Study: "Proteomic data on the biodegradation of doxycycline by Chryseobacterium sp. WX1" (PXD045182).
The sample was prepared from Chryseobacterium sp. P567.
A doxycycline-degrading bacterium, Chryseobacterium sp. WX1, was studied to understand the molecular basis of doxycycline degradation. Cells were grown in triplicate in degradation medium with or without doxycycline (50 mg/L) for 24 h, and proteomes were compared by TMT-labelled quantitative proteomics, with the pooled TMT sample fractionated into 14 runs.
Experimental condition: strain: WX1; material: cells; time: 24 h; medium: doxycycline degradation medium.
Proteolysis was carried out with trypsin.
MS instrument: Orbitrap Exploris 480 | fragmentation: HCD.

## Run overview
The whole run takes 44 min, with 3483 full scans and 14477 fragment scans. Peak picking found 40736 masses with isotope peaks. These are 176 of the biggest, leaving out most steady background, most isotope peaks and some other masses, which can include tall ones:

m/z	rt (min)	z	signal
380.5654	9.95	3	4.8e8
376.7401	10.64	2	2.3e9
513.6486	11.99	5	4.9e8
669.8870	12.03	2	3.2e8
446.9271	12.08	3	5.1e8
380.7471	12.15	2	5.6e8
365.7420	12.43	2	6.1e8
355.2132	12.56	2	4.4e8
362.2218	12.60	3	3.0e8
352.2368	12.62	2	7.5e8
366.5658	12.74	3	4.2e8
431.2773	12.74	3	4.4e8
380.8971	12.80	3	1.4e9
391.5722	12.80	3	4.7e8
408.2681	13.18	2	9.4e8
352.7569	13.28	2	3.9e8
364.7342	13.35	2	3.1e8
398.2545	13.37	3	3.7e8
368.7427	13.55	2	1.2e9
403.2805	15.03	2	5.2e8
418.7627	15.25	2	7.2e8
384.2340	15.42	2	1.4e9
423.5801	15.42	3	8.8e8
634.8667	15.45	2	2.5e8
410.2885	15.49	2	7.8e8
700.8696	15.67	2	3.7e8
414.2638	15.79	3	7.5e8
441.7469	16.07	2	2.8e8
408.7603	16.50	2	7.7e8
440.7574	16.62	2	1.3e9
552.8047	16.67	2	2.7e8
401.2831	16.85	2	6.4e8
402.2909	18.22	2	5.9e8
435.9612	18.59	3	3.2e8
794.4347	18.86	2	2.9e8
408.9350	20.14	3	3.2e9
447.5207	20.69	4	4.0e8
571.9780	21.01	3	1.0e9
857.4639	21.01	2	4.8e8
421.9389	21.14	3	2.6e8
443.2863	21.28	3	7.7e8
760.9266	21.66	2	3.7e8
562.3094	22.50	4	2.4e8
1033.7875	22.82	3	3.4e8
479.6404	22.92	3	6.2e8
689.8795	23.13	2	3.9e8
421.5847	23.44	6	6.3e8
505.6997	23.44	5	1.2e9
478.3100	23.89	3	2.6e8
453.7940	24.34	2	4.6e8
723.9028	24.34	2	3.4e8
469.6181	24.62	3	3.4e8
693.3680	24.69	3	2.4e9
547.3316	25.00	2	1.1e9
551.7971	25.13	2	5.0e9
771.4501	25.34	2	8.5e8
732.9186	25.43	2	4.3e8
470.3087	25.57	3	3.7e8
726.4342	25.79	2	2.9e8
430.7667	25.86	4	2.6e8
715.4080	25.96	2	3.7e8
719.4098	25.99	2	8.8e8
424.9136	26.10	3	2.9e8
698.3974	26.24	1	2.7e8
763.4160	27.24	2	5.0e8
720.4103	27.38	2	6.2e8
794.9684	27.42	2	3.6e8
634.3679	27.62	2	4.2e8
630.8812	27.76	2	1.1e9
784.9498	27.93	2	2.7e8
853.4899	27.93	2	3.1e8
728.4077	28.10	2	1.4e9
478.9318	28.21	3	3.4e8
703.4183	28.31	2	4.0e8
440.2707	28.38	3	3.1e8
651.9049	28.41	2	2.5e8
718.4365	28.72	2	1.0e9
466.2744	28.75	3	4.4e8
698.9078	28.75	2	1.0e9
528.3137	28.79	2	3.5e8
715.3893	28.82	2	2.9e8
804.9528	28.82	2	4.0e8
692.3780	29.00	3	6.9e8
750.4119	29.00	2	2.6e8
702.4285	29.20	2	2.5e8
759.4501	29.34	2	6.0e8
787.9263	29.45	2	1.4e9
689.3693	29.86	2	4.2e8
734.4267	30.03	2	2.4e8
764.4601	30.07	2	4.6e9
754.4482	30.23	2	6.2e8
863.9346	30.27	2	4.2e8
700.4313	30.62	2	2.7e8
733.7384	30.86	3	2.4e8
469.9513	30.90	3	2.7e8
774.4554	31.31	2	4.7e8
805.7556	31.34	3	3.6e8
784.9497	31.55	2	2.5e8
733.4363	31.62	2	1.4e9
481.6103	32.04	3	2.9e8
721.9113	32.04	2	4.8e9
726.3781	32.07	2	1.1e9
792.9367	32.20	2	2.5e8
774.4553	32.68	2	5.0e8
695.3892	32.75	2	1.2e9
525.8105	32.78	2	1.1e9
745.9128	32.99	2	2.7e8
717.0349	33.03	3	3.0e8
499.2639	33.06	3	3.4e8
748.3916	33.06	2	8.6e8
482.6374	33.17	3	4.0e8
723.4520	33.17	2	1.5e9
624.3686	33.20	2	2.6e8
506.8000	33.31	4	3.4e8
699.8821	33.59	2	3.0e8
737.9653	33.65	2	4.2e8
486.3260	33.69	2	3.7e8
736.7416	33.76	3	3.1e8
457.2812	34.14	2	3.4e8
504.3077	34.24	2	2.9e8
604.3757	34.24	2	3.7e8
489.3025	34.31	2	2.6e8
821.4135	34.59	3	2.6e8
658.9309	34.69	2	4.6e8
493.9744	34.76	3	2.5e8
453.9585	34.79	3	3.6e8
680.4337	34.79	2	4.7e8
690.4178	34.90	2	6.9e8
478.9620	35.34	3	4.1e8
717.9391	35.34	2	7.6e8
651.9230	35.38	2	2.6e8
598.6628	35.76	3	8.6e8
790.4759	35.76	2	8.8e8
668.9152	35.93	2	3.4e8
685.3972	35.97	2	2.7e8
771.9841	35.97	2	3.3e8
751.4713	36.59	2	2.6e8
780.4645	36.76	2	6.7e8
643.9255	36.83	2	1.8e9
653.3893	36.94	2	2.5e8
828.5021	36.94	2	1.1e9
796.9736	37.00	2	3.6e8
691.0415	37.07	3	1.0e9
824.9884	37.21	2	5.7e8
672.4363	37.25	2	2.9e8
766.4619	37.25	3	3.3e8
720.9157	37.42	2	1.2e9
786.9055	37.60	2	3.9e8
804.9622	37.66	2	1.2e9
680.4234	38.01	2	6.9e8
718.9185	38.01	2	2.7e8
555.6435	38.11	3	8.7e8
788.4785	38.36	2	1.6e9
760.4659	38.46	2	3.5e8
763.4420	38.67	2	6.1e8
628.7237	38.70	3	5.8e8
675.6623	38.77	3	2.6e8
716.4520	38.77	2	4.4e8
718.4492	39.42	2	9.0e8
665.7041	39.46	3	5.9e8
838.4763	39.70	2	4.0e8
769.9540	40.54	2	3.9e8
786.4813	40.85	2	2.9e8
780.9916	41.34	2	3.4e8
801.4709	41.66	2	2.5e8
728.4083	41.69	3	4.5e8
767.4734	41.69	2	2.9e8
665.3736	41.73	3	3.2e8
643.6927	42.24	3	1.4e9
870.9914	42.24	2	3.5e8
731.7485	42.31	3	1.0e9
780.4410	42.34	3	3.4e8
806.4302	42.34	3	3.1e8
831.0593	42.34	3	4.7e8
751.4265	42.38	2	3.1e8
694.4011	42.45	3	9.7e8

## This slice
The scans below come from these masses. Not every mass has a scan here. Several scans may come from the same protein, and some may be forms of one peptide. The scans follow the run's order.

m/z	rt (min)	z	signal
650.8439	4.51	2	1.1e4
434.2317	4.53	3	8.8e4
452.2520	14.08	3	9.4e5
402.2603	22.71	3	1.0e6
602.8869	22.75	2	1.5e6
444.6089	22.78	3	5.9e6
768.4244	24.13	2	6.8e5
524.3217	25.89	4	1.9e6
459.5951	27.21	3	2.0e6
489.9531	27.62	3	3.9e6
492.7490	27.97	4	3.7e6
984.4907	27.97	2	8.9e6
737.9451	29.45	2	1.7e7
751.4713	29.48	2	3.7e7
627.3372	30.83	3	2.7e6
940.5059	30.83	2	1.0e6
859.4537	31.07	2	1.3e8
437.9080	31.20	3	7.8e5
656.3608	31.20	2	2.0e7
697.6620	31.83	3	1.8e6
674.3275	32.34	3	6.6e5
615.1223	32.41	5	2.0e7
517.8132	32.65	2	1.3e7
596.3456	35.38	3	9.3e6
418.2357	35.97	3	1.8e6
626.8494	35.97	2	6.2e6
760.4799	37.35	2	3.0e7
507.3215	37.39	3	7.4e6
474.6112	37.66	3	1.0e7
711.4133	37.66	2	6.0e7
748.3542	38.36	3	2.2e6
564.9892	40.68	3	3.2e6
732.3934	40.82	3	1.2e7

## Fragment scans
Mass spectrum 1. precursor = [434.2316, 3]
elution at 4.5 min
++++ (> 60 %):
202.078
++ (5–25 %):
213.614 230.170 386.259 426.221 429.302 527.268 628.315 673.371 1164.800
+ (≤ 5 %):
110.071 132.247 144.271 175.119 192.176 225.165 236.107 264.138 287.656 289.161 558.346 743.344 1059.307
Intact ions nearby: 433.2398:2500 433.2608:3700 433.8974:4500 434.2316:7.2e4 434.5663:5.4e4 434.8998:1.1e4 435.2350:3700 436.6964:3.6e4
Suggested sequence: AK(+229.16)EDTTHNR [99%]
Peaks accounted for: {"175.12": "y1", "289.16": "y2", "426.22": "y3", "213.61": "y3++", "527.27": "y4", "264.14": "y4++", "628.32": "y5", "743.34": "y6", "429.30": "b2", "558.35": "b3", "673.37": "b4", "110.07": "imm H", "230.17": "cleaved tag"}

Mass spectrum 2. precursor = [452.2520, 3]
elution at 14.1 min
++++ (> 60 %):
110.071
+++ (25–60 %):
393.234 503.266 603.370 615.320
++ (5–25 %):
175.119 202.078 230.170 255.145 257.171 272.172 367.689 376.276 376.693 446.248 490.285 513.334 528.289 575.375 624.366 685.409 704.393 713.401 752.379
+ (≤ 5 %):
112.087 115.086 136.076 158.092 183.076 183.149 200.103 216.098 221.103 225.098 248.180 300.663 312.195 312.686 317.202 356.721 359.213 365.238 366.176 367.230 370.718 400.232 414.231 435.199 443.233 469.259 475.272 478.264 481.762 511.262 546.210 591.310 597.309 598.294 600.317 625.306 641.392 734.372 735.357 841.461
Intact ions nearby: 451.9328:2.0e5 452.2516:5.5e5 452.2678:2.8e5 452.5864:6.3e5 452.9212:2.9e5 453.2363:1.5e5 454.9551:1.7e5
Suggested sequence: (+229.16)-YPLHSQQPR [99%]
Peaks accounted for: {"175.12": "y1", "272.17": "y2", "400.23": "y3", "528.29": "y4", "615.32": "y5", "752.38": "y6", "376.69": "y6++", "481.76": "y8++", "393.23": "b1", "490.29": "b2", "603.37": "b3", "370.72": "b4++", "414.23": "b5++", "478.26": "b6++", "158.09": "y1-NH3", "255.15": "y2-NH3", "511.26": "y4-NH3", "597.31": "y5-H2O", "598.29": "y5-NH3", "734.37": "y6-H2O", "735.36": "y6-NH3", "367.69": "y6-H2O++", "469.26": "b6-H2O++", "365.24": "a1", "575.38": "a3", "446.25": "parent-H2O+++", "216.10": "internal SQ", "225.10": "internal HS", "110.07": "imm H", "112.09": "imm R-NH3", "136.08": "imm Y", "230.17": "cleaved tag"}

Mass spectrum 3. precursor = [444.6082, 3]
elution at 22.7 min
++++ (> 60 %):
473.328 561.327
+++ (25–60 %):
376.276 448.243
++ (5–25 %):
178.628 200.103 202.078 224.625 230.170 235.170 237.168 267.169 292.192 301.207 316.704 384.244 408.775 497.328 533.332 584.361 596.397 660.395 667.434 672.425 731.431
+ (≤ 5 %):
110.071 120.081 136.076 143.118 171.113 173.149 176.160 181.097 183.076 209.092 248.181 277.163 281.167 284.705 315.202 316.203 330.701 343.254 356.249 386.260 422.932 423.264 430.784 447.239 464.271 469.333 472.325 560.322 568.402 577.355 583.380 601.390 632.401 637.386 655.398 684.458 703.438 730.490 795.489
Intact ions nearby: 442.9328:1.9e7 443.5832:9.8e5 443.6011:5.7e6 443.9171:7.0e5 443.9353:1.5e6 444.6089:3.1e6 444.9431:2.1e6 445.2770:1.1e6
Suggested sequence: (+229.16)-AM(+15.99)IVAQPK(+229.16) [99%]
Peaks accounted for: {"376.28": "y1", "473.33": "y2", "237.17": "y2++", "601.39": "y3", "672.43": "y4", "301.21": "b1", "448.24": "b2", "561.33": "b3", "660.40": "b4", "731.43": "b5", "583.38": "y3-H2O", "584.36": "y3-NH3", "655.40": "y4-NH3", "384.24": "b2-CH4SO", "497.33": "b3-CH4SO", "596.40": "b4-CH4SO", "667.43": "b5-CH4SO", "795.49": "b6-CH4SO", "533.33": "a3", "632.40": "a4", "703.44": "a5", "143.12": "internal VA-CO", "171.11": "internal VA", "200.10": "internal AQ", "230.17": "cleaved tag"}

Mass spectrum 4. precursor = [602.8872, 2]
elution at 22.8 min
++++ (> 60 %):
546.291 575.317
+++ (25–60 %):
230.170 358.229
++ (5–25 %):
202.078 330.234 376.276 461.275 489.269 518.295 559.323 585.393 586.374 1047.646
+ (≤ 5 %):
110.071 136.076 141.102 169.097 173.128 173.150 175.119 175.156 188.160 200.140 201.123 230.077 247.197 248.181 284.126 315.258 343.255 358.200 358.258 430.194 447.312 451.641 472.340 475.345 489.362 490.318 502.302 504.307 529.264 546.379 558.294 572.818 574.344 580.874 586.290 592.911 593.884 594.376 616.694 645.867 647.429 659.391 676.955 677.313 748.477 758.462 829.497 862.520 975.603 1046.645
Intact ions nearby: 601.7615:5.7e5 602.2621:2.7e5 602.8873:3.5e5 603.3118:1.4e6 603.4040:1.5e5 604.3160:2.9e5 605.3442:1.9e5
Suggested sequence: (+229.16)-INTTVAK(+229.16) [90%]
Peaks accounted for: {"376.28": "y1", "447.31": "y2", "546.38": "y3", "647.43": "y4", "748.48": "y5", "862.52": "y6", "343.26": "b1", "659.39": "b4", "758.46": "b5", "829.50": "b6", "315.26": "a1", "593.88": "parent-H2O++", "594.38": "parent-NH3++", "230.17": "cleaved tag"}

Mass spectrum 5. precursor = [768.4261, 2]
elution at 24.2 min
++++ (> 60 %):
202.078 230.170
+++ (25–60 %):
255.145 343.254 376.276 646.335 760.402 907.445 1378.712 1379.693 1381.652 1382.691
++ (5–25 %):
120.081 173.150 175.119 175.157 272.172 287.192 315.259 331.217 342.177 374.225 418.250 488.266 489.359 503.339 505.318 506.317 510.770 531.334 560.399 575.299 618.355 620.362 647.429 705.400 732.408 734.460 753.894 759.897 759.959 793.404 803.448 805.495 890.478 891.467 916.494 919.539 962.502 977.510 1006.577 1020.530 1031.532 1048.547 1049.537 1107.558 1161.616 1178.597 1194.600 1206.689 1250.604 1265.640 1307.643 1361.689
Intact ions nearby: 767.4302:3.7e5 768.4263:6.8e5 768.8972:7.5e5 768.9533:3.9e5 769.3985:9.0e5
Suggested sequence: (+229.16)-LYNPNAEEK(+229.16) [80%]; alternatively something else [20%]
Peaks accounted for: {"376.28": "y1", "505.32": "y2", "705.40": "y4", "916.49": "y6", "343.25": "b1", "506.32": "b2", "620.36": "b3", "1031.53": "b7", "315.26": "a1", "230.17": "cleaved tag"}

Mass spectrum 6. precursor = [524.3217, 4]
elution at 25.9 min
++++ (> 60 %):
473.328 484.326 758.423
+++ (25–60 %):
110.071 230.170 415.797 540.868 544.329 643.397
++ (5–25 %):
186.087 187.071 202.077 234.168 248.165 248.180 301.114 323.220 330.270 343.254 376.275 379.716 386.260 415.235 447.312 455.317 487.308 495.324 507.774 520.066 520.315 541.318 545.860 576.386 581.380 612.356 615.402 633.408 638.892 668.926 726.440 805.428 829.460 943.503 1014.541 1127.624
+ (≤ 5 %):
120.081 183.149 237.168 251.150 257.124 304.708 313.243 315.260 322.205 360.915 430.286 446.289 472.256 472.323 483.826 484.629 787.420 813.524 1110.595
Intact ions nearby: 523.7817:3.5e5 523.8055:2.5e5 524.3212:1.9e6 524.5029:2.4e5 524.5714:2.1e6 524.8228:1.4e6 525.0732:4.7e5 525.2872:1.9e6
Suggested sequence: (+229.16)-LSGGVDANALHK(+229.16)PK(+229.16) [99%]
Peaks accounted for: {"376.28": "y1", "473.33": "y2", "237.17": "y2++", "415.80": "y3++", "484.33": "y4++", "323.22": "y4+++", "540.87": "y5++", "360.92": "y5+++", "576.39": "y6++", "633.41": "y7++", "668.93": "y8++", "446.29": "y8+++", "726.44": "y9++", "484.63": "y9+++", "343.25": "b1", "430.29": "b2", "487.31": "b3", "544.33": "b4", "643.40": "b5", "758.42": "b6", "829.46": "b7", "943.50": "b8", "1014.54": "b9", "1127.62": "b10", "541.32": "b12+++", "455.32": "y2-H2O", "1110.60": "b10-NH3", "315.26": "a1", "615.40": "a5", "520.07": "parent-NH3++++", "186.09": "internal AN", "187.07": "internal DA", "251.15": "internal LH", "257.12": "internal ANA", "301.11": "internal DAN", "495.32": "internal HK(+229.16)", "110.07": "imm H", "230.17": "cleaved tag", "520.32": "parent-NH3++++ iso1"}

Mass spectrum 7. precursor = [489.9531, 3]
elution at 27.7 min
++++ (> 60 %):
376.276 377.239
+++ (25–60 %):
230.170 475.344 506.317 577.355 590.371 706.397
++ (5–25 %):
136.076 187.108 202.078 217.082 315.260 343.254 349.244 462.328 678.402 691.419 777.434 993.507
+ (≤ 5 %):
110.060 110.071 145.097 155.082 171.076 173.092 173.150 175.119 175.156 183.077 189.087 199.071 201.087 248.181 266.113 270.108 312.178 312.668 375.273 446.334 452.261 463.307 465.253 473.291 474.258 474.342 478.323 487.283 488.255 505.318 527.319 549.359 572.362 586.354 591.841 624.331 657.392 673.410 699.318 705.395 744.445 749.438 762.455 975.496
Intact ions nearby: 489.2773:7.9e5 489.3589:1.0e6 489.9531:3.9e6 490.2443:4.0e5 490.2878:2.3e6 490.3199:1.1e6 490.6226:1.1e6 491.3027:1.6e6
Suggested sequence: (+229.16)-IYAEATDVK(+229.16) [99%]
Peaks accounted for: {"376.28": "y1", "475.34": "y2", "590.37": "y3", "691.42": "y4", "762.46": "y5", "343.25": "b1", "506.32": "b2", "577.36": "b3", "706.40": "b4", "777.43": "b5", "993.51": "b7", "572.36": "y3-H2O", "673.41": "y4-H2O", "744.45": "y5-H2O", "975.50": "b7-H2O", "315.26": "a1", "478.32": "a2", "549.36": "a3", "678.40": "a4", "749.44": "a5", "145.10": "internal AT-CO", "155.08": "internal AT-H2O", "173.09": "internal AT", "183.08": "internal AE-H2O", "189.09": "internal TD-CO", "199.07": "internal TD-H2O", "201.09": "internal AE", "217.08": "internal TD", "136.08": "imm Y", "230.17": "cleaved tag"}

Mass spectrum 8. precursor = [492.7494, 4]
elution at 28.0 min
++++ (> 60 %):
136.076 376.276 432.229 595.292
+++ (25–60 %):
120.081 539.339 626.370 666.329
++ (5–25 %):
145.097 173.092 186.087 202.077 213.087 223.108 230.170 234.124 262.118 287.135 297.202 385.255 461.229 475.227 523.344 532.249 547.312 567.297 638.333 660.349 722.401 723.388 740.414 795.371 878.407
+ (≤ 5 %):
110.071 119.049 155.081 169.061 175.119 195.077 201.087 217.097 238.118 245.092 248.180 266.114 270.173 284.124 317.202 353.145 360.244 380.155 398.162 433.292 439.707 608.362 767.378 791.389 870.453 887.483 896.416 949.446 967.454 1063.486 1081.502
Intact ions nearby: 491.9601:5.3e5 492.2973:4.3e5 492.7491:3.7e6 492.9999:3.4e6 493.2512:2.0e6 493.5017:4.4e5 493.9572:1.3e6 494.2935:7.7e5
Suggested sequence: (+229.16)-SDYAETANFNSYK(+229.16) [99%]
Peaks accounted for: {"376.28": "y1", "539.34": "y2", "270.17": "y2++", "626.37": "y3", "740.41": "y4", "887.48": "y5", "317.20": "b1", "432.23": "b2", "595.29": "b3", "666.33": "b4", "795.37": "b5", "896.42": "b6", "967.45": "b7", "1081.50": "b8", "608.36": "y3-H2O", "722.40": "y4-H2O", "723.39": "y4-NH3", "870.45": "y5-NH3", "878.41": "b6-H2O", "949.45": "b7-H2O", "1063.49": "b8-H2O", "567.30": "a3", "638.33": "a4", "767.38": "a5", "145.10": "internal TA-CO", "155.08": "internal TA-H2O", "173.09": "internal TA", "186.09": "internal AN", "201.09": "internal AE", "234.12": "internal NF-CO", "262.12": "internal NF", "287.14": "internal TAN", "120.08": "imm F", "136.08": "imm Y", "230.17": "cleaved tag"}

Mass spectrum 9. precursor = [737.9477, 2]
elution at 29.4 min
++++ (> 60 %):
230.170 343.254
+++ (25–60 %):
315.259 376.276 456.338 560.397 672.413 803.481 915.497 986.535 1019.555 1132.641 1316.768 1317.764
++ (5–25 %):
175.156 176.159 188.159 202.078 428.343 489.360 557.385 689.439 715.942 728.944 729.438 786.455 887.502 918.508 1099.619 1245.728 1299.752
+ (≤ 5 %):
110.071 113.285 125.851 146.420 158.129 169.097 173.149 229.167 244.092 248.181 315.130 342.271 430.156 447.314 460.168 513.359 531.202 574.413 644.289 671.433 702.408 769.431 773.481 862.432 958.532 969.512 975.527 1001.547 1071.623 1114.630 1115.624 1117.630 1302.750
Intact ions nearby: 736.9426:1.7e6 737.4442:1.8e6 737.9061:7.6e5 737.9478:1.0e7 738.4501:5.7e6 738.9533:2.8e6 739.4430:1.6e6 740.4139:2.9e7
Suggested sequence: (+229.16)-IITDNEAIK(+229.16) [99%]
Peaks accounted for: {"376.28": "y1", "489.36": "y2", "560.40": "y3", "689.44": "y4", "803.48": "y5", "918.51": "y6", "1019.56": "y7", "1132.64": "y8", "343.25": "b1", "456.34": "b2", "557.39": "b3", "672.41": "b4", "786.46": "b5", "915.50": "b6", "986.54": "b7", "1099.62": "b8", "671.43": "y4-H2O", "1001.55": "y7-H2O", "1114.63": "y8-H2O", "1115.62": "y8-NH3", "769.43": "b5-NH3", "969.51": "b7-NH3", "315.26": "a1", "428.34": "a2", "887.50": "a6", "1071.62": "a8", "728.94": "parent-H2O++", "729.44": "parent-NH3++", "244.09": "internal NE", "315.13": "internal NEA", "430.16": "internal DNEA", "460.17": "internal TDNE", "230.17": "cleaved tag"}

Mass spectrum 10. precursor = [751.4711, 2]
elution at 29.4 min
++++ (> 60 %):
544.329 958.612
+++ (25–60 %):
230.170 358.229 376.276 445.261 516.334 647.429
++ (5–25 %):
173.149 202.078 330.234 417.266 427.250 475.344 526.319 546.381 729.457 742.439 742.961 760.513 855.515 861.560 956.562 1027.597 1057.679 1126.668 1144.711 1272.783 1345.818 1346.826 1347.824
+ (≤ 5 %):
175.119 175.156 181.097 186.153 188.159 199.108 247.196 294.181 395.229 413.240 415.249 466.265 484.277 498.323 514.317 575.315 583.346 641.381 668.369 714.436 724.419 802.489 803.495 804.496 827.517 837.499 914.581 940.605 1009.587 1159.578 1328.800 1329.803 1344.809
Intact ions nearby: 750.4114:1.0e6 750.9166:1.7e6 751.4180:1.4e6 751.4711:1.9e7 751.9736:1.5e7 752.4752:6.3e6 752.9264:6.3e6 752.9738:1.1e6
Suggested sequence: (+229.16)-QSVPTITAVK(+229.16) [99%]
Peaks accounted for: {"376.28": "y1", "475.34": "y2", "546.38": "y3", "647.43": "y4", "760.51": "y5", "861.56": "y6", "958.61": "y7", "1057.68": "y8", "1144.71": "y9", "358.23": "b1", "445.26": "b2", "544.33": "b3", "641.38": "b4", "855.52": "b6", "956.56": "b7", "1027.60": "b8", "1126.67": "b9", "940.61": "y7-H2O", "427.25": "b2-H2O", "526.32": "b3-H2O", "724.42": "b5-H2O", "837.50": "b6-H2O", "1009.59": "b8-H2O", "330.23": "a1", "417.27": "a2", "516.33": "a3", "827.52": "a6", "742.96": "parent-NH3++", "181.10": "internal PT-H2O", "199.11": "internal PT", "413.24": "internal PTIT", "484.28": "internal PTITA", "583.35": "internal PTITAV", "230.17": "cleaved tag"}

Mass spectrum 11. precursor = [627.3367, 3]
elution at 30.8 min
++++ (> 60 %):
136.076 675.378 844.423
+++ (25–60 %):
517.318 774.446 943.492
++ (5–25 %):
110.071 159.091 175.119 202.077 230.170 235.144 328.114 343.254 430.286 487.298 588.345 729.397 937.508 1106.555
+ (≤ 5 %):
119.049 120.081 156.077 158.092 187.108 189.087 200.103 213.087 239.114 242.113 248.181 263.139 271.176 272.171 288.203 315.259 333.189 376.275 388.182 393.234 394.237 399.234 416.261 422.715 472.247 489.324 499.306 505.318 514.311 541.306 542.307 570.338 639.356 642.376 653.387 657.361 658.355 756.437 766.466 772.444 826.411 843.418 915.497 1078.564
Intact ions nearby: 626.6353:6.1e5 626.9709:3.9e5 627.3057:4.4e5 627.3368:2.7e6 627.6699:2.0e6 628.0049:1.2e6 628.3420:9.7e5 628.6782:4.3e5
Suggested sequence: (+229.16)-ISSPDDVYVSTAQIR [99%]
Peaks accounted for: {"175.12": "y1", "288.20": "y2", "416.26": "y3", "487.30": "y4", "588.35": "y5", "675.38": "y6", "774.45": "y7", "937.51": "y8", "343.25": "b1", "430.29": "b2", "517.32": "b3", "729.40": "b5", "844.42": "b6", "943.49": "b7", "1106.56": "b8", "158.09": "y1-NH3", "271.18": "y2-NH3", "399.23": "y3-NH3", "570.34": "y5-H2O", "657.36": "y6-H2O", "658.36": "y6-NH3", "756.44": "y7-H2O", "499.31": "b3-H2O", "826.41": "b6-H2O", "315.26": "a1", "489.32": "a3", "915.50": "a7", "1078.56": "a8", "187.11": "internal VS", "189.09": "internal ST", "200.10": "internal AQ", "213.09": "internal PD", "235.14": "internal VY-CO", "263.14": "internal VY", "328.11": "internal PDD", "388.18": "internal STAQ", "136.08": "imm Y", "230.17": "cleaved tag"}

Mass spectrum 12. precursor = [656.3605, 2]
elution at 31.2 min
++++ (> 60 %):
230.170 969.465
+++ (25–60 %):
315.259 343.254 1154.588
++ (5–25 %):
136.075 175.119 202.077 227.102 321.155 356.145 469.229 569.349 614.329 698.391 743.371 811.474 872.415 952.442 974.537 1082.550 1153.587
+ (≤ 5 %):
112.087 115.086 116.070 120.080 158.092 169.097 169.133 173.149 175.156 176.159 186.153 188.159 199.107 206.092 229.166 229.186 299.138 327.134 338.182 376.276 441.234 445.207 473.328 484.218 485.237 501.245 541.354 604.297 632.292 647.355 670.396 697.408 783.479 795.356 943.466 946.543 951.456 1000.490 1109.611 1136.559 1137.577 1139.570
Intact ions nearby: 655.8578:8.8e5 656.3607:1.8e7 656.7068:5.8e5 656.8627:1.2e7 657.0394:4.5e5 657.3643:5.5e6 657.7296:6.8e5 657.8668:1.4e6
Suggested sequence: (+229.16)-IPEEIYYR [99%]
Peaks accounted for: {"175.12": "y1", "338.18": "y2", "501.25": "y3", "614.33": "y4", "743.37": "y5", "872.42": "y6", "969.47": "y7", "485.24": "y7++", "343.25": "b1", "569.35": "b3", "698.39": "b4", "811.47": "b5", "974.54": "b6", "158.09": "y1-NH3", "321.16": "y2-NH3", "484.22": "y3-NH3", "951.46": "y7-H2O", "952.44": "y7-NH3", "315.26": "a1", "541.35": "a3", "670.40": "a4", "783.48": "a5", "946.54": "a6", "647.36": "parent-H2O++", "199.11": "internal PE-CO", "227.10": "internal PE", "299.14": "internal YY-CO", "327.13": "internal YY", "356.15": "internal PEE", "469.23": "internal PEEI", "632.29": "internal PEEIY", "795.36": "internal PEEIYY", "112.09": "imm R-NH3", "136.08": "imm Y", "230.17": "cleaved tag"}

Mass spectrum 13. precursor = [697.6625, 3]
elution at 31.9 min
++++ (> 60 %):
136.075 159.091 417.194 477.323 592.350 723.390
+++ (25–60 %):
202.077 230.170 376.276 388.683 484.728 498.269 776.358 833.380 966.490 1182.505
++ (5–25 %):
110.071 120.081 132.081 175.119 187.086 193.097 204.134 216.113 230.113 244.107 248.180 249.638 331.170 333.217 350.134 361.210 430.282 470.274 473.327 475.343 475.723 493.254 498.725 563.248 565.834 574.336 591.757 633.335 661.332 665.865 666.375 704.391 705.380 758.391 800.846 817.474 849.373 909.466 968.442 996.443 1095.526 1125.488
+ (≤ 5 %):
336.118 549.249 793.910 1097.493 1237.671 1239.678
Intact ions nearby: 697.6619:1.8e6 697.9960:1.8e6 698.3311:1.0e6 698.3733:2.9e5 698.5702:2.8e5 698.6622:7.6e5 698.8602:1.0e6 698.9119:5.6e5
Suggested sequence: (+229.16)-MHYDGYEGWMDTK(+229.16) [99%]
Peaks accounted for: {"376.28": "y1", "477.32": "y2", "592.35": "y3", "723.39": "y4", "909.47": "y5", "966.49": "y6", "1095.53": "y7", "361.21": "b1", "498.27": "b2", "249.64": "b2++", "661.33": "b3", "331.17": "b3++", "776.36": "b4", "388.68": "b4++", "833.38": "b5", "417.19": "b5++", "996.44": "b6", "498.73": "b6++", "1125.49": "b7", "563.25": "b7++", "1182.51": "b8", "591.76": "b8++", "574.34": "y3-H2O", "705.38": "y4-H2O", "333.22": "a1", "470.27": "a2", "633.34": "a3", "968.44": "a6", "1097.49": "a7", "216.11": "internal GW-CO", "244.11": "internal GW", "336.12": "internal YDG", "350.13": "internal GYE", "110.07": "imm H", "136.08": "imm Y", "159.09": "imm W", "230.17": "cleaved tag"}

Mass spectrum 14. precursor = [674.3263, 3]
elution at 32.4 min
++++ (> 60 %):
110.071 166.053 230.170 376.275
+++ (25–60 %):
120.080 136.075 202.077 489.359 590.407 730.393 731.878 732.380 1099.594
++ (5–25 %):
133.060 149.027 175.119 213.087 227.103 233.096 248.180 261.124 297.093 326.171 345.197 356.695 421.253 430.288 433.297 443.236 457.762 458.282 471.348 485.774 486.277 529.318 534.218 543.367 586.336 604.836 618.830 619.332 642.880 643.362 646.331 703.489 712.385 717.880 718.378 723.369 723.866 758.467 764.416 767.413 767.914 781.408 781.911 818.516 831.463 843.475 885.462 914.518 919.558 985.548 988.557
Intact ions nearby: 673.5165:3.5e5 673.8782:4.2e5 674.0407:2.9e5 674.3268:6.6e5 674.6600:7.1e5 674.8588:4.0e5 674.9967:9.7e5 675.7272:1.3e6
Suggested sequence: (+229.16)-DIANSIAANHPEVYMM(+15.99) [99%]
Peaks accounted for: {"166.05": "y1", "297.09": "y2", "345.20": "b1", "458.28": "b2", "529.32": "b3", "643.36": "b4", "730.39": "b5", "843.48": "b6", "914.52": "b7", "985.55": "b8", "1099.59": "b9", "618.83": "b10++", "731.88": "b12++", "781.41": "b13++", "233.10": "y2-CH4SO", "712.39": "b5-H2O", "723.37": "b12-NH3++", "430.29": "a2", "326.17": "internal PEV", "110.07": "imm H", "136.08": "imm Y", "230.17": "cleaved tag", "619.33": "b10++ iso1", "723.87": "b12-NH3++ iso1", "732.38": "b12++ iso1", "781.91": "b13++ iso1"}

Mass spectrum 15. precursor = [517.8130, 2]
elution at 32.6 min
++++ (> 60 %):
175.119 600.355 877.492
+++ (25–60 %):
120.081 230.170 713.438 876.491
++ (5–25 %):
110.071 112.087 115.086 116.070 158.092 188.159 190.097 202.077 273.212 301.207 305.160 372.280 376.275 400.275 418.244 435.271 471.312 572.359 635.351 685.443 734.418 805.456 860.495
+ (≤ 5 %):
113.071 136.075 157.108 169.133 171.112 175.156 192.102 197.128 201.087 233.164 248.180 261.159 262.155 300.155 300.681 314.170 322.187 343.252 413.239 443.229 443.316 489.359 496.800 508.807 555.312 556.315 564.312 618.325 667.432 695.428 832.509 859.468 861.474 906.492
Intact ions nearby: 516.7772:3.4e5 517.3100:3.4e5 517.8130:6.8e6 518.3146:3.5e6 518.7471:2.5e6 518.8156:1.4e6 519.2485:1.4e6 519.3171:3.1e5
Suggested sequence: (+229.16)-AVAELFR [99%]
Peaks accounted for: {"175.12": "y1", "322.19": "y2", "435.27": "y3", "564.31": "y4", "635.35": "y5", "734.42": "y6", "301.21": "b1", "400.28": "b2", "471.31": "b3", "600.36": "b4", "713.44": "b5", "157.11": "y1-H2O", "158.09": "y1-NH3", "305.16": "y2-NH3", "418.24": "y3-NH3", "618.33": "y5-NH3", "695.43": "b5-H2O", "273.21": "a1", "372.28": "a2", "443.32": "a3", "572.36": "a4", "685.44": "a5", "508.81": "parent-H2O++", "171.11": "internal VA", "201.09": "internal AE", "233.16": "internal LF-CO", "261.16": "internal LF", "300.16": "internal VAE", "314.17": "internal AEL", "413.24": "internal VAEL", "112.09": "imm R-NH3", "120.08": "imm F", "230.17": "cleaved tag"}

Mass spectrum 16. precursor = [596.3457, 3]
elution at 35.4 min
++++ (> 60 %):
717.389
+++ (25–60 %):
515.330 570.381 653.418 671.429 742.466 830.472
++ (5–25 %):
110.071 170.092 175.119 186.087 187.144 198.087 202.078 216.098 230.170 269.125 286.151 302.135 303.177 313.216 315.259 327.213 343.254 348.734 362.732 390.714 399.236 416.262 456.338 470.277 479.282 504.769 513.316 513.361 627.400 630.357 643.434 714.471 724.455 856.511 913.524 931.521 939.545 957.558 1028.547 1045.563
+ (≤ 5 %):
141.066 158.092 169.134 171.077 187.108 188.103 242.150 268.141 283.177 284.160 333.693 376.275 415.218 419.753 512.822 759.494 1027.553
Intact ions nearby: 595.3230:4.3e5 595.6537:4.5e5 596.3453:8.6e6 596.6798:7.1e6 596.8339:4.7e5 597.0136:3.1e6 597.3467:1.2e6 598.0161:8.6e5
Suggested sequence: (+229.16)-IIGGTANTISDVIQR [99%]
Peaks accounted for: {"175.12": "y1", "303.18": "y2", "416.26": "y3", "515.33": "y4", "630.36": "y5", "717.39": "y6", "830.47": "y7", "931.52": "y8", "1045.56": "y9", "343.25": "b1", "456.34": "b2", "513.36": "b3", "570.38": "b4", "671.43": "b5", "742.47": "b6", "856.51": "b7", "957.56": "b8", "158.09": "y1-NH3", "286.15": "y2-NH3", "399.24": "y3-NH3", "1027.55": "y9-H2O", "653.42": "b5-H2O", "724.46": "b6-H2O", "939.55": "b8-H2O", "315.26": "a1", "643.43": "a5", "714.47": "a6", "186.09": "internal AN", "188.10": "internal NT-CO", "198.09": "internal NT-H2O", "216.10": "internal NT", "242.15": "internal IQ", "302.14": "internal SDV", "415.22": "internal ISDV", "230.17": "cleaved tag"}

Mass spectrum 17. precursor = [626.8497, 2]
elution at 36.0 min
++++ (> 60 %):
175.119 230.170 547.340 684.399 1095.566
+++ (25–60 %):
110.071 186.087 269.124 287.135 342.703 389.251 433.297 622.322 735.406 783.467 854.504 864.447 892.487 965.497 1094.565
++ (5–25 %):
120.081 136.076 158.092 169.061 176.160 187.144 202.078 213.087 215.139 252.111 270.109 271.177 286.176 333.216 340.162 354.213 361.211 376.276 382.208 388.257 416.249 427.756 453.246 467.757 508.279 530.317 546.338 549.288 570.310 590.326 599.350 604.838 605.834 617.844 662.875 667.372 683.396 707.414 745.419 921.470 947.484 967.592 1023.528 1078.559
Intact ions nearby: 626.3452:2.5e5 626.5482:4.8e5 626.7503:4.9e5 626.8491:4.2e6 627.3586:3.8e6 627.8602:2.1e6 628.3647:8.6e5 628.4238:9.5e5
Suggested sequence: (+229.16)-MFNIETLR [99%]
Peaks accounted for: {"175.12": "y1", "389.25": "y3", "745.42": "y6", "892.49": "y7", "361.21": "b1", "508.28": "b2", "622.32": "b3", "735.41": "b4", "864.45": "b5", "965.50": "b6", "158.09": "y1-NH3", "271.18": "y2-NH3", "947.48": "b6-H2O", "333.22": "a1", "707.41": "a4", "617.84": "parent-H2O++", "120.08": "imm F", "230.17": "cleaved tag"}

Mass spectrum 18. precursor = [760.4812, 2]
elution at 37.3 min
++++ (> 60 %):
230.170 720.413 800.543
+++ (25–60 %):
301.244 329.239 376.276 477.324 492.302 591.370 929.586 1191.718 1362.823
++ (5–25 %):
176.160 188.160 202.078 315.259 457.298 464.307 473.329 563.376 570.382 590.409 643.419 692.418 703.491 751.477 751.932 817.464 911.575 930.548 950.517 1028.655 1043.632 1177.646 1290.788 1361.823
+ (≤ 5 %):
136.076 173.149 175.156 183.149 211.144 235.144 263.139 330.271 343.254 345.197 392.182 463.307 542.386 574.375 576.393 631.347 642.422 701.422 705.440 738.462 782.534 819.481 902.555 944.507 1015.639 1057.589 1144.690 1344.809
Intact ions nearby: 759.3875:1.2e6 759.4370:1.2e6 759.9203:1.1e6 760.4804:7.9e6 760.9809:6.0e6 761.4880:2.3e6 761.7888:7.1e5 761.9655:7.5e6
Suggested sequence: (+229.16)-VYVEPLLTK(+229.16) [99%]
Peaks accounted for: {"376.28": "y1", "477.32": "y2", "590.41": "y3", "703.49": "y4", "800.54": "y5", "929.59": "y6", "1028.66": "y7", "1191.72": "y8", "329.24": "b1", "492.30": "b2", "591.37": "b3", "720.41": "b4", "817.46": "b5", "930.55": "b6", "1043.63": "b7", "1144.69": "b8", "782.53": "y5-H2O", "911.58": "y6-H2O", "301.24": "a1", "464.31": "a2", "563.38": "a3", "692.42": "a4", "902.56": "a6", "1015.64": "a7", "751.48": "parent-H2O++", "183.15": "internal PL-CO", "211.14": "internal PL", "235.14": "internal YV-CO", "263.14": "internal YV", "392.18": "internal YVE", "136.08": "imm Y", "230.17": "cleaved tag"}
Another precursor seems to contribute: (+229.16)-INLMNELSK(+229.16) (2+), giving b2 457.30, y2 463.31, b3 570.38, y3 576.39, b4 701.42, y5 819.48, b6 944.51, y6 950.52, b7 1057.59, y8 1177.65

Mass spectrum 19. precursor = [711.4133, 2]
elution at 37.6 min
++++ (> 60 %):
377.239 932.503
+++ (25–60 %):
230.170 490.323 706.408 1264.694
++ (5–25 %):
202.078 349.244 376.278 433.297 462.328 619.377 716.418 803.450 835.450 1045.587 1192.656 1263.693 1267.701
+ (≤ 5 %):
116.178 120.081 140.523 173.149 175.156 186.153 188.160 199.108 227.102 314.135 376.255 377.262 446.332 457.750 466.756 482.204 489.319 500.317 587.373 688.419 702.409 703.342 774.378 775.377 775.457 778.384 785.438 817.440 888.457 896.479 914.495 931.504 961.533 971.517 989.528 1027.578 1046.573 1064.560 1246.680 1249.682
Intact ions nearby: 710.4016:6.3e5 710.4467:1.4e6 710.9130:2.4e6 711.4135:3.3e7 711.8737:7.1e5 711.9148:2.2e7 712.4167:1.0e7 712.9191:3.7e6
Suggested sequence: (+229.16)-FLPESWGK(+229.16) [99%]
Peaks accounted for: {"376.28": "y1", "433.30": "y2", "619.38": "y3", "706.41": "y4", "835.45": "y5", "932.50": "y6", "466.76": "y6++", "1045.59": "y7", "377.24": "b1", "490.32": "b2", "587.37": "b3", "716.42": "b4", "803.45": "b5", "989.53": "b6", "817.44": "y5-H2O", "914.50": "y6-H2O", "457.75": "y6-H2O++", "1027.58": "y7-H2O", "785.44": "b5-H2O", "971.52": "b6-H2O", "349.24": "a1", "462.33": "a2", "688.42": "a4", "775.46": "a5", "961.53": "a6", "702.41": "parent-H2O++", "199.11": "internal PE-CO", "227.10": "internal PE", "314.14": "internal PES", "120.08": "imm F", "230.17": "cleaved tag"}

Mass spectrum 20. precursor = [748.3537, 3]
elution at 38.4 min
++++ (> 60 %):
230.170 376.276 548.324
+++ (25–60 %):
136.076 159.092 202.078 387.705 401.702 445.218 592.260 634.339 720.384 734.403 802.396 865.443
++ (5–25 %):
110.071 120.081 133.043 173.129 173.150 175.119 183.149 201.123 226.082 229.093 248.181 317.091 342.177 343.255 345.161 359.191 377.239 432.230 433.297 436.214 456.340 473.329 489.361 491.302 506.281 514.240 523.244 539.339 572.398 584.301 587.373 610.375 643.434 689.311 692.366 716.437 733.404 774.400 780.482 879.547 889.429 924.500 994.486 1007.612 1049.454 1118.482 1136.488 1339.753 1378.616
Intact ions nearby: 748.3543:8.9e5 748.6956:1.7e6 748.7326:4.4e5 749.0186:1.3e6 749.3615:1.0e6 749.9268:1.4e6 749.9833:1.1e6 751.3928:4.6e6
Suggested sequence: (+229.16)-SDC(+57.02)PISC(+57.02)SLEMWGDK(+229.16) [99%]
Peaks accounted for: {"376.28": "y1", "491.30": "y2", "548.32": "y3", "734.40": "y4", "865.44": "y5", "994.49": "y6", "432.23": "b2", "592.26": "b3", "689.31": "b4", "802.40": "b5", "889.43": "b6", "1049.45": "b7", "1136.49": "b8", "1378.62": "b10", "359.19": "y4-NH3++", "1118.48": "b8-H2O", "774.40": "a5", "173.13": "internal IS-CO", "201.12": "internal IS", "133.04": "imm C(cam)", "159.09": "imm W", "230.17": "cleaved tag"}

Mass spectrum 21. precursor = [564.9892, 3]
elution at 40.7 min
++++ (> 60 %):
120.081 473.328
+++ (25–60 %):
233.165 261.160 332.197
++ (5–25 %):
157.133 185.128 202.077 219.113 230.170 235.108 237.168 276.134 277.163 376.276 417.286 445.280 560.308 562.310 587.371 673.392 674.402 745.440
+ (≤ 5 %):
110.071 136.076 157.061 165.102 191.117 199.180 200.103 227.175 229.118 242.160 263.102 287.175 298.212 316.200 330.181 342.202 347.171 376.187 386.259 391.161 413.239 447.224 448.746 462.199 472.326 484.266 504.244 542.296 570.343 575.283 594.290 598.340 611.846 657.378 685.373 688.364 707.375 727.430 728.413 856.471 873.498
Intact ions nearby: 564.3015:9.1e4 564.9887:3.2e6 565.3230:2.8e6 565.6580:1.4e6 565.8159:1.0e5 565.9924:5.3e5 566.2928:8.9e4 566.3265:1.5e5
Suggested sequence: IFAILDFQASNPK(+229.16) [98%]
Peaks accounted for: {"376.28": "y1", "473.33": "y2", "237.17": "y2++", "587.37": "y3", "674.40": "y4", "745.44": "y5", "873.50": "y6", "261.16": "b2", "332.20": "b3", "445.28": "b4", "673.39": "b6", "570.34": "y3-NH3", "657.38": "y4-NH3", "727.43": "y5-H2O", "728.41": "y5-NH3", "856.47": "y6-NH3", "233.17": "a2", "417.29": "a4", "157.13": "internal AI-CO", "185.13": "internal AI", "191.12": "internal FA-CO", "199.18": "internal IL-CO", "200.10": "internal QA", "219.11": "internal FA", "227.18": "internal IL", "229.12": "internal LD", "235.11": "internal DF-CO", "263.10": "internal DF", "276.13": "internal FQ", "298.21": "internal AIL", "342.20": "internal ILD", "347.17": "internal FQA", "376.19": "internal LDF", "391.16": "internal DFQ", "413.24": "internal AILD", "462.20": "internal DFQA", "504.24": "internal LDFQ", "120.08": "imm F", "230.17": "cleaved tag"}

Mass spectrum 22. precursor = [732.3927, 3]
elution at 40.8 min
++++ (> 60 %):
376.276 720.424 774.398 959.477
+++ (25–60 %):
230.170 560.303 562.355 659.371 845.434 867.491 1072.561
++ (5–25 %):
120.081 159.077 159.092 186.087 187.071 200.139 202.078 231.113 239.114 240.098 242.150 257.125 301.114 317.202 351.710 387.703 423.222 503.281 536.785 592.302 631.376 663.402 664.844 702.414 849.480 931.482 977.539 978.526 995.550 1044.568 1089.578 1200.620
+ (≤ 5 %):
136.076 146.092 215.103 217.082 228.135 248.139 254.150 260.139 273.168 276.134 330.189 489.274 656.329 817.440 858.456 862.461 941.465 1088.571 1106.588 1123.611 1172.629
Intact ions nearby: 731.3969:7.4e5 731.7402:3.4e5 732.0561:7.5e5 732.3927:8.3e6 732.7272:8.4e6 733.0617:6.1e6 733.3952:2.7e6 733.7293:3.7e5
Suggested sequence: (+229.16)-SWGVDANLQQFGTWK(+229.16) [99%]
Peaks accounted for: {"376.28": "y1", "562.36": "y2", "663.40": "y3", "720.42": "y4", "867.49": "y5", "995.55": "y6", "1123.61": "y7", "317.20": "b1", "503.28": "b2", "560.30": "b3", "659.37": "b4", "774.40": "b5", "845.43": "b6", "959.48": "b7", "1072.56": "b8", "1200.62": "b9", "273.17": "y2-NH3++", "702.41": "y4-H2O", "351.71": "y4-H2O++", "849.48": "y5-H2O", "977.54": "y6-H2O", "978.53": "y6-NH3", "489.27": "y6-H2O++", "1106.59": "y7-NH3", "931.48": "y14-NH3++", "941.47": "b7-H2O", "631.38": "a4", "817.44": "a6", "1044.57": "a8", "1172.63": "a9", "159.08": "internal GT", "186.09": "internal AN", "187.07": "internal DA", "200.14": "internal NL-CO", "215.10": "internal VD", "228.14": "internal NL", "242.15": "internal LQ", "248.14": "internal QF-CO", "257.13": "internal QQ", "276.13": "internal QF", "301.11": "internal DAN", "120.08": "imm F", "159.09": "imm W", "230.17": "cleaved tag"}

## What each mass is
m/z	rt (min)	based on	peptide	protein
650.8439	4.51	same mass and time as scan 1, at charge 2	AK(+229.16)EDTTHNR	rplQ
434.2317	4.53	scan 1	AK(+229.16)EDTTHNR	rplQ
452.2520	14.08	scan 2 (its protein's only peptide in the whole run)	(+229.16)-YPLHSQQPR	Cupin domain-containing protein (A0A411DSZ8) (rests on one peptide)
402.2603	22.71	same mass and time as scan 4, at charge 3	(+229.16)-INTTVAK(+229.16)	rplQ
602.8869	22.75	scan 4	(+229.16)-INTTVAK(+229.16)	rplQ
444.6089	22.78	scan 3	(+229.16)-AM(+15.99)IVAQPK(+229.16)	rho
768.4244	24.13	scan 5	(+229.16)-LYNPNAEEK(+229.16) (uncertain)	rplQ, if the peptide is right
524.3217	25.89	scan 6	(+229.16)-LSGGVDANALHK(+229.16)PK(+229.16)	rho
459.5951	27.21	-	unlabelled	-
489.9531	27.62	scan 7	(+229.16)-IYAEATDVK(+229.16)	a variant or close relative of ccoN
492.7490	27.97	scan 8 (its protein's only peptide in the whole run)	(+229.16)-SDYAETANFNSYK(+229.16)	DUF4136 domain-containing protein (A0A1Z3W945) (rests on one peptide)
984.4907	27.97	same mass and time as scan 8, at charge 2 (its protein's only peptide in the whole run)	(+229.16)-SDYAETANFNSYK(+229.16)	DUF4136 domain-containing protein (A0A1Z3W945) (rests on one peptide)
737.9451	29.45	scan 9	(+229.16)-IITDNEAIK(+229.16)	Spore protein YkvP/CgeB glycosyl transferase-like domain-containing protein (A0A411DHW5)
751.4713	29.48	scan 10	(+229.16)-QSVPTITAVK(+229.16)	ccoN
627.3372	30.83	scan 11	(+229.16)-ISSPDDVYVSTAQIR	rho
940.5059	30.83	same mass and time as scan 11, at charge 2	(+229.16)-ISSPDDVYVSTAQIR	rho
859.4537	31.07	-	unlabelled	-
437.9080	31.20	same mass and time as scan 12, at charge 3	(+229.16)-IPEEIYYR	Spore protein YkvP/CgeB glycosyl transferase-like domain-containing protein (A0A411DHW5)
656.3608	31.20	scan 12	(+229.16)-IPEEIYYR	Spore protein YkvP/CgeB glycosyl transferase-like domain-containing protein (A0A411DHW5)
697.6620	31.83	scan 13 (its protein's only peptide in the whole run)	(+229.16)-MHYDGYEGWMDTK(+229.16)	Hydrolase Nlp/P60 (A0A411DHW9) (rests on one peptide)
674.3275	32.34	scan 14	(+229.16)-DIANSIAANHPEVYMM(+15.99)	rho
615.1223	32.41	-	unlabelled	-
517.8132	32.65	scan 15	(+229.16)-AVAELFR	rplQ
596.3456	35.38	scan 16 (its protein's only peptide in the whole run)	(+229.16)-IIGGTANTISDVIQR	thiE (rests on one peptide)
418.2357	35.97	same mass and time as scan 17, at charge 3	(+229.16)-MFNIETLR	rho
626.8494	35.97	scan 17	(+229.16)-MFNIETLR	rho
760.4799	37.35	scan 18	(+229.16)-VYVEPLLTK(+229.16)	rplQ
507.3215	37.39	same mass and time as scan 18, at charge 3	(+229.16)-VYVEPLLTK(+229.16)	rplQ
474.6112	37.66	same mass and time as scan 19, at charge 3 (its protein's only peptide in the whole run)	(+229.16)-FLPESWGK(+229.16)	N-acetyltransferase (A0A411DJ96) (rests on one peptide)
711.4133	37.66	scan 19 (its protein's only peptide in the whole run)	(+229.16)-FLPESWGK(+229.16)	N-acetyltransferase (A0A411DJ96) (rests on one peptide)
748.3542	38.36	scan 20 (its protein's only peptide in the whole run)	(+229.16)-SDC(+57.02)PISC(+57.02)SLEMWGDK(+229.16)	Transcriptional regulator (A0A411DM12) (rests on one peptide)
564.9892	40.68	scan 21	IFAILDFQASNPK(+229.16)	rho
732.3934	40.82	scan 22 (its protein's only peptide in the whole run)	(+229.16)-SWGVDANLQQFGTWK(+229.16)	Carboxypeptidase Q (A0A411DHJ9) (rests on one peptide)

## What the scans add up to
- Scans 1, 4, 15 and 18: 4 peptides of Large ribosomal subunit protein bL17 (rplQ, A0A1Z3W7H4, Chryseobacterium indologenes). These scans cover residues 34-40, 46-63 and 75-81 of its 173 residues. Scan 5 may belong here too.
- Scans 3, 6, 11, 14, 17 and 21: 6 peptides of Transcription termination factor Rho (rho, A0AAD0YY88, Chryseobacterium indologenes). These scans cover residues 1-8, 36-48, 264-278, 362-369, 378-393 and 473-486 of its 606 residues.
- Scans 7 and 10: 2 peptides of cytochrome-c oxidase (ccoN, A0A411DKC2, Chryseobacterium indologenes) or of its close relatives.
- Scans 9 and 12: 2 peptides of Spore protein YkvP/CgeB glycosyl transferase-like domain-containing protein (EU348_01750, A0A411DHW5, Chryseobacterium indologenes). These scans cover residues 264-272 and 304-311 of its 328 residues.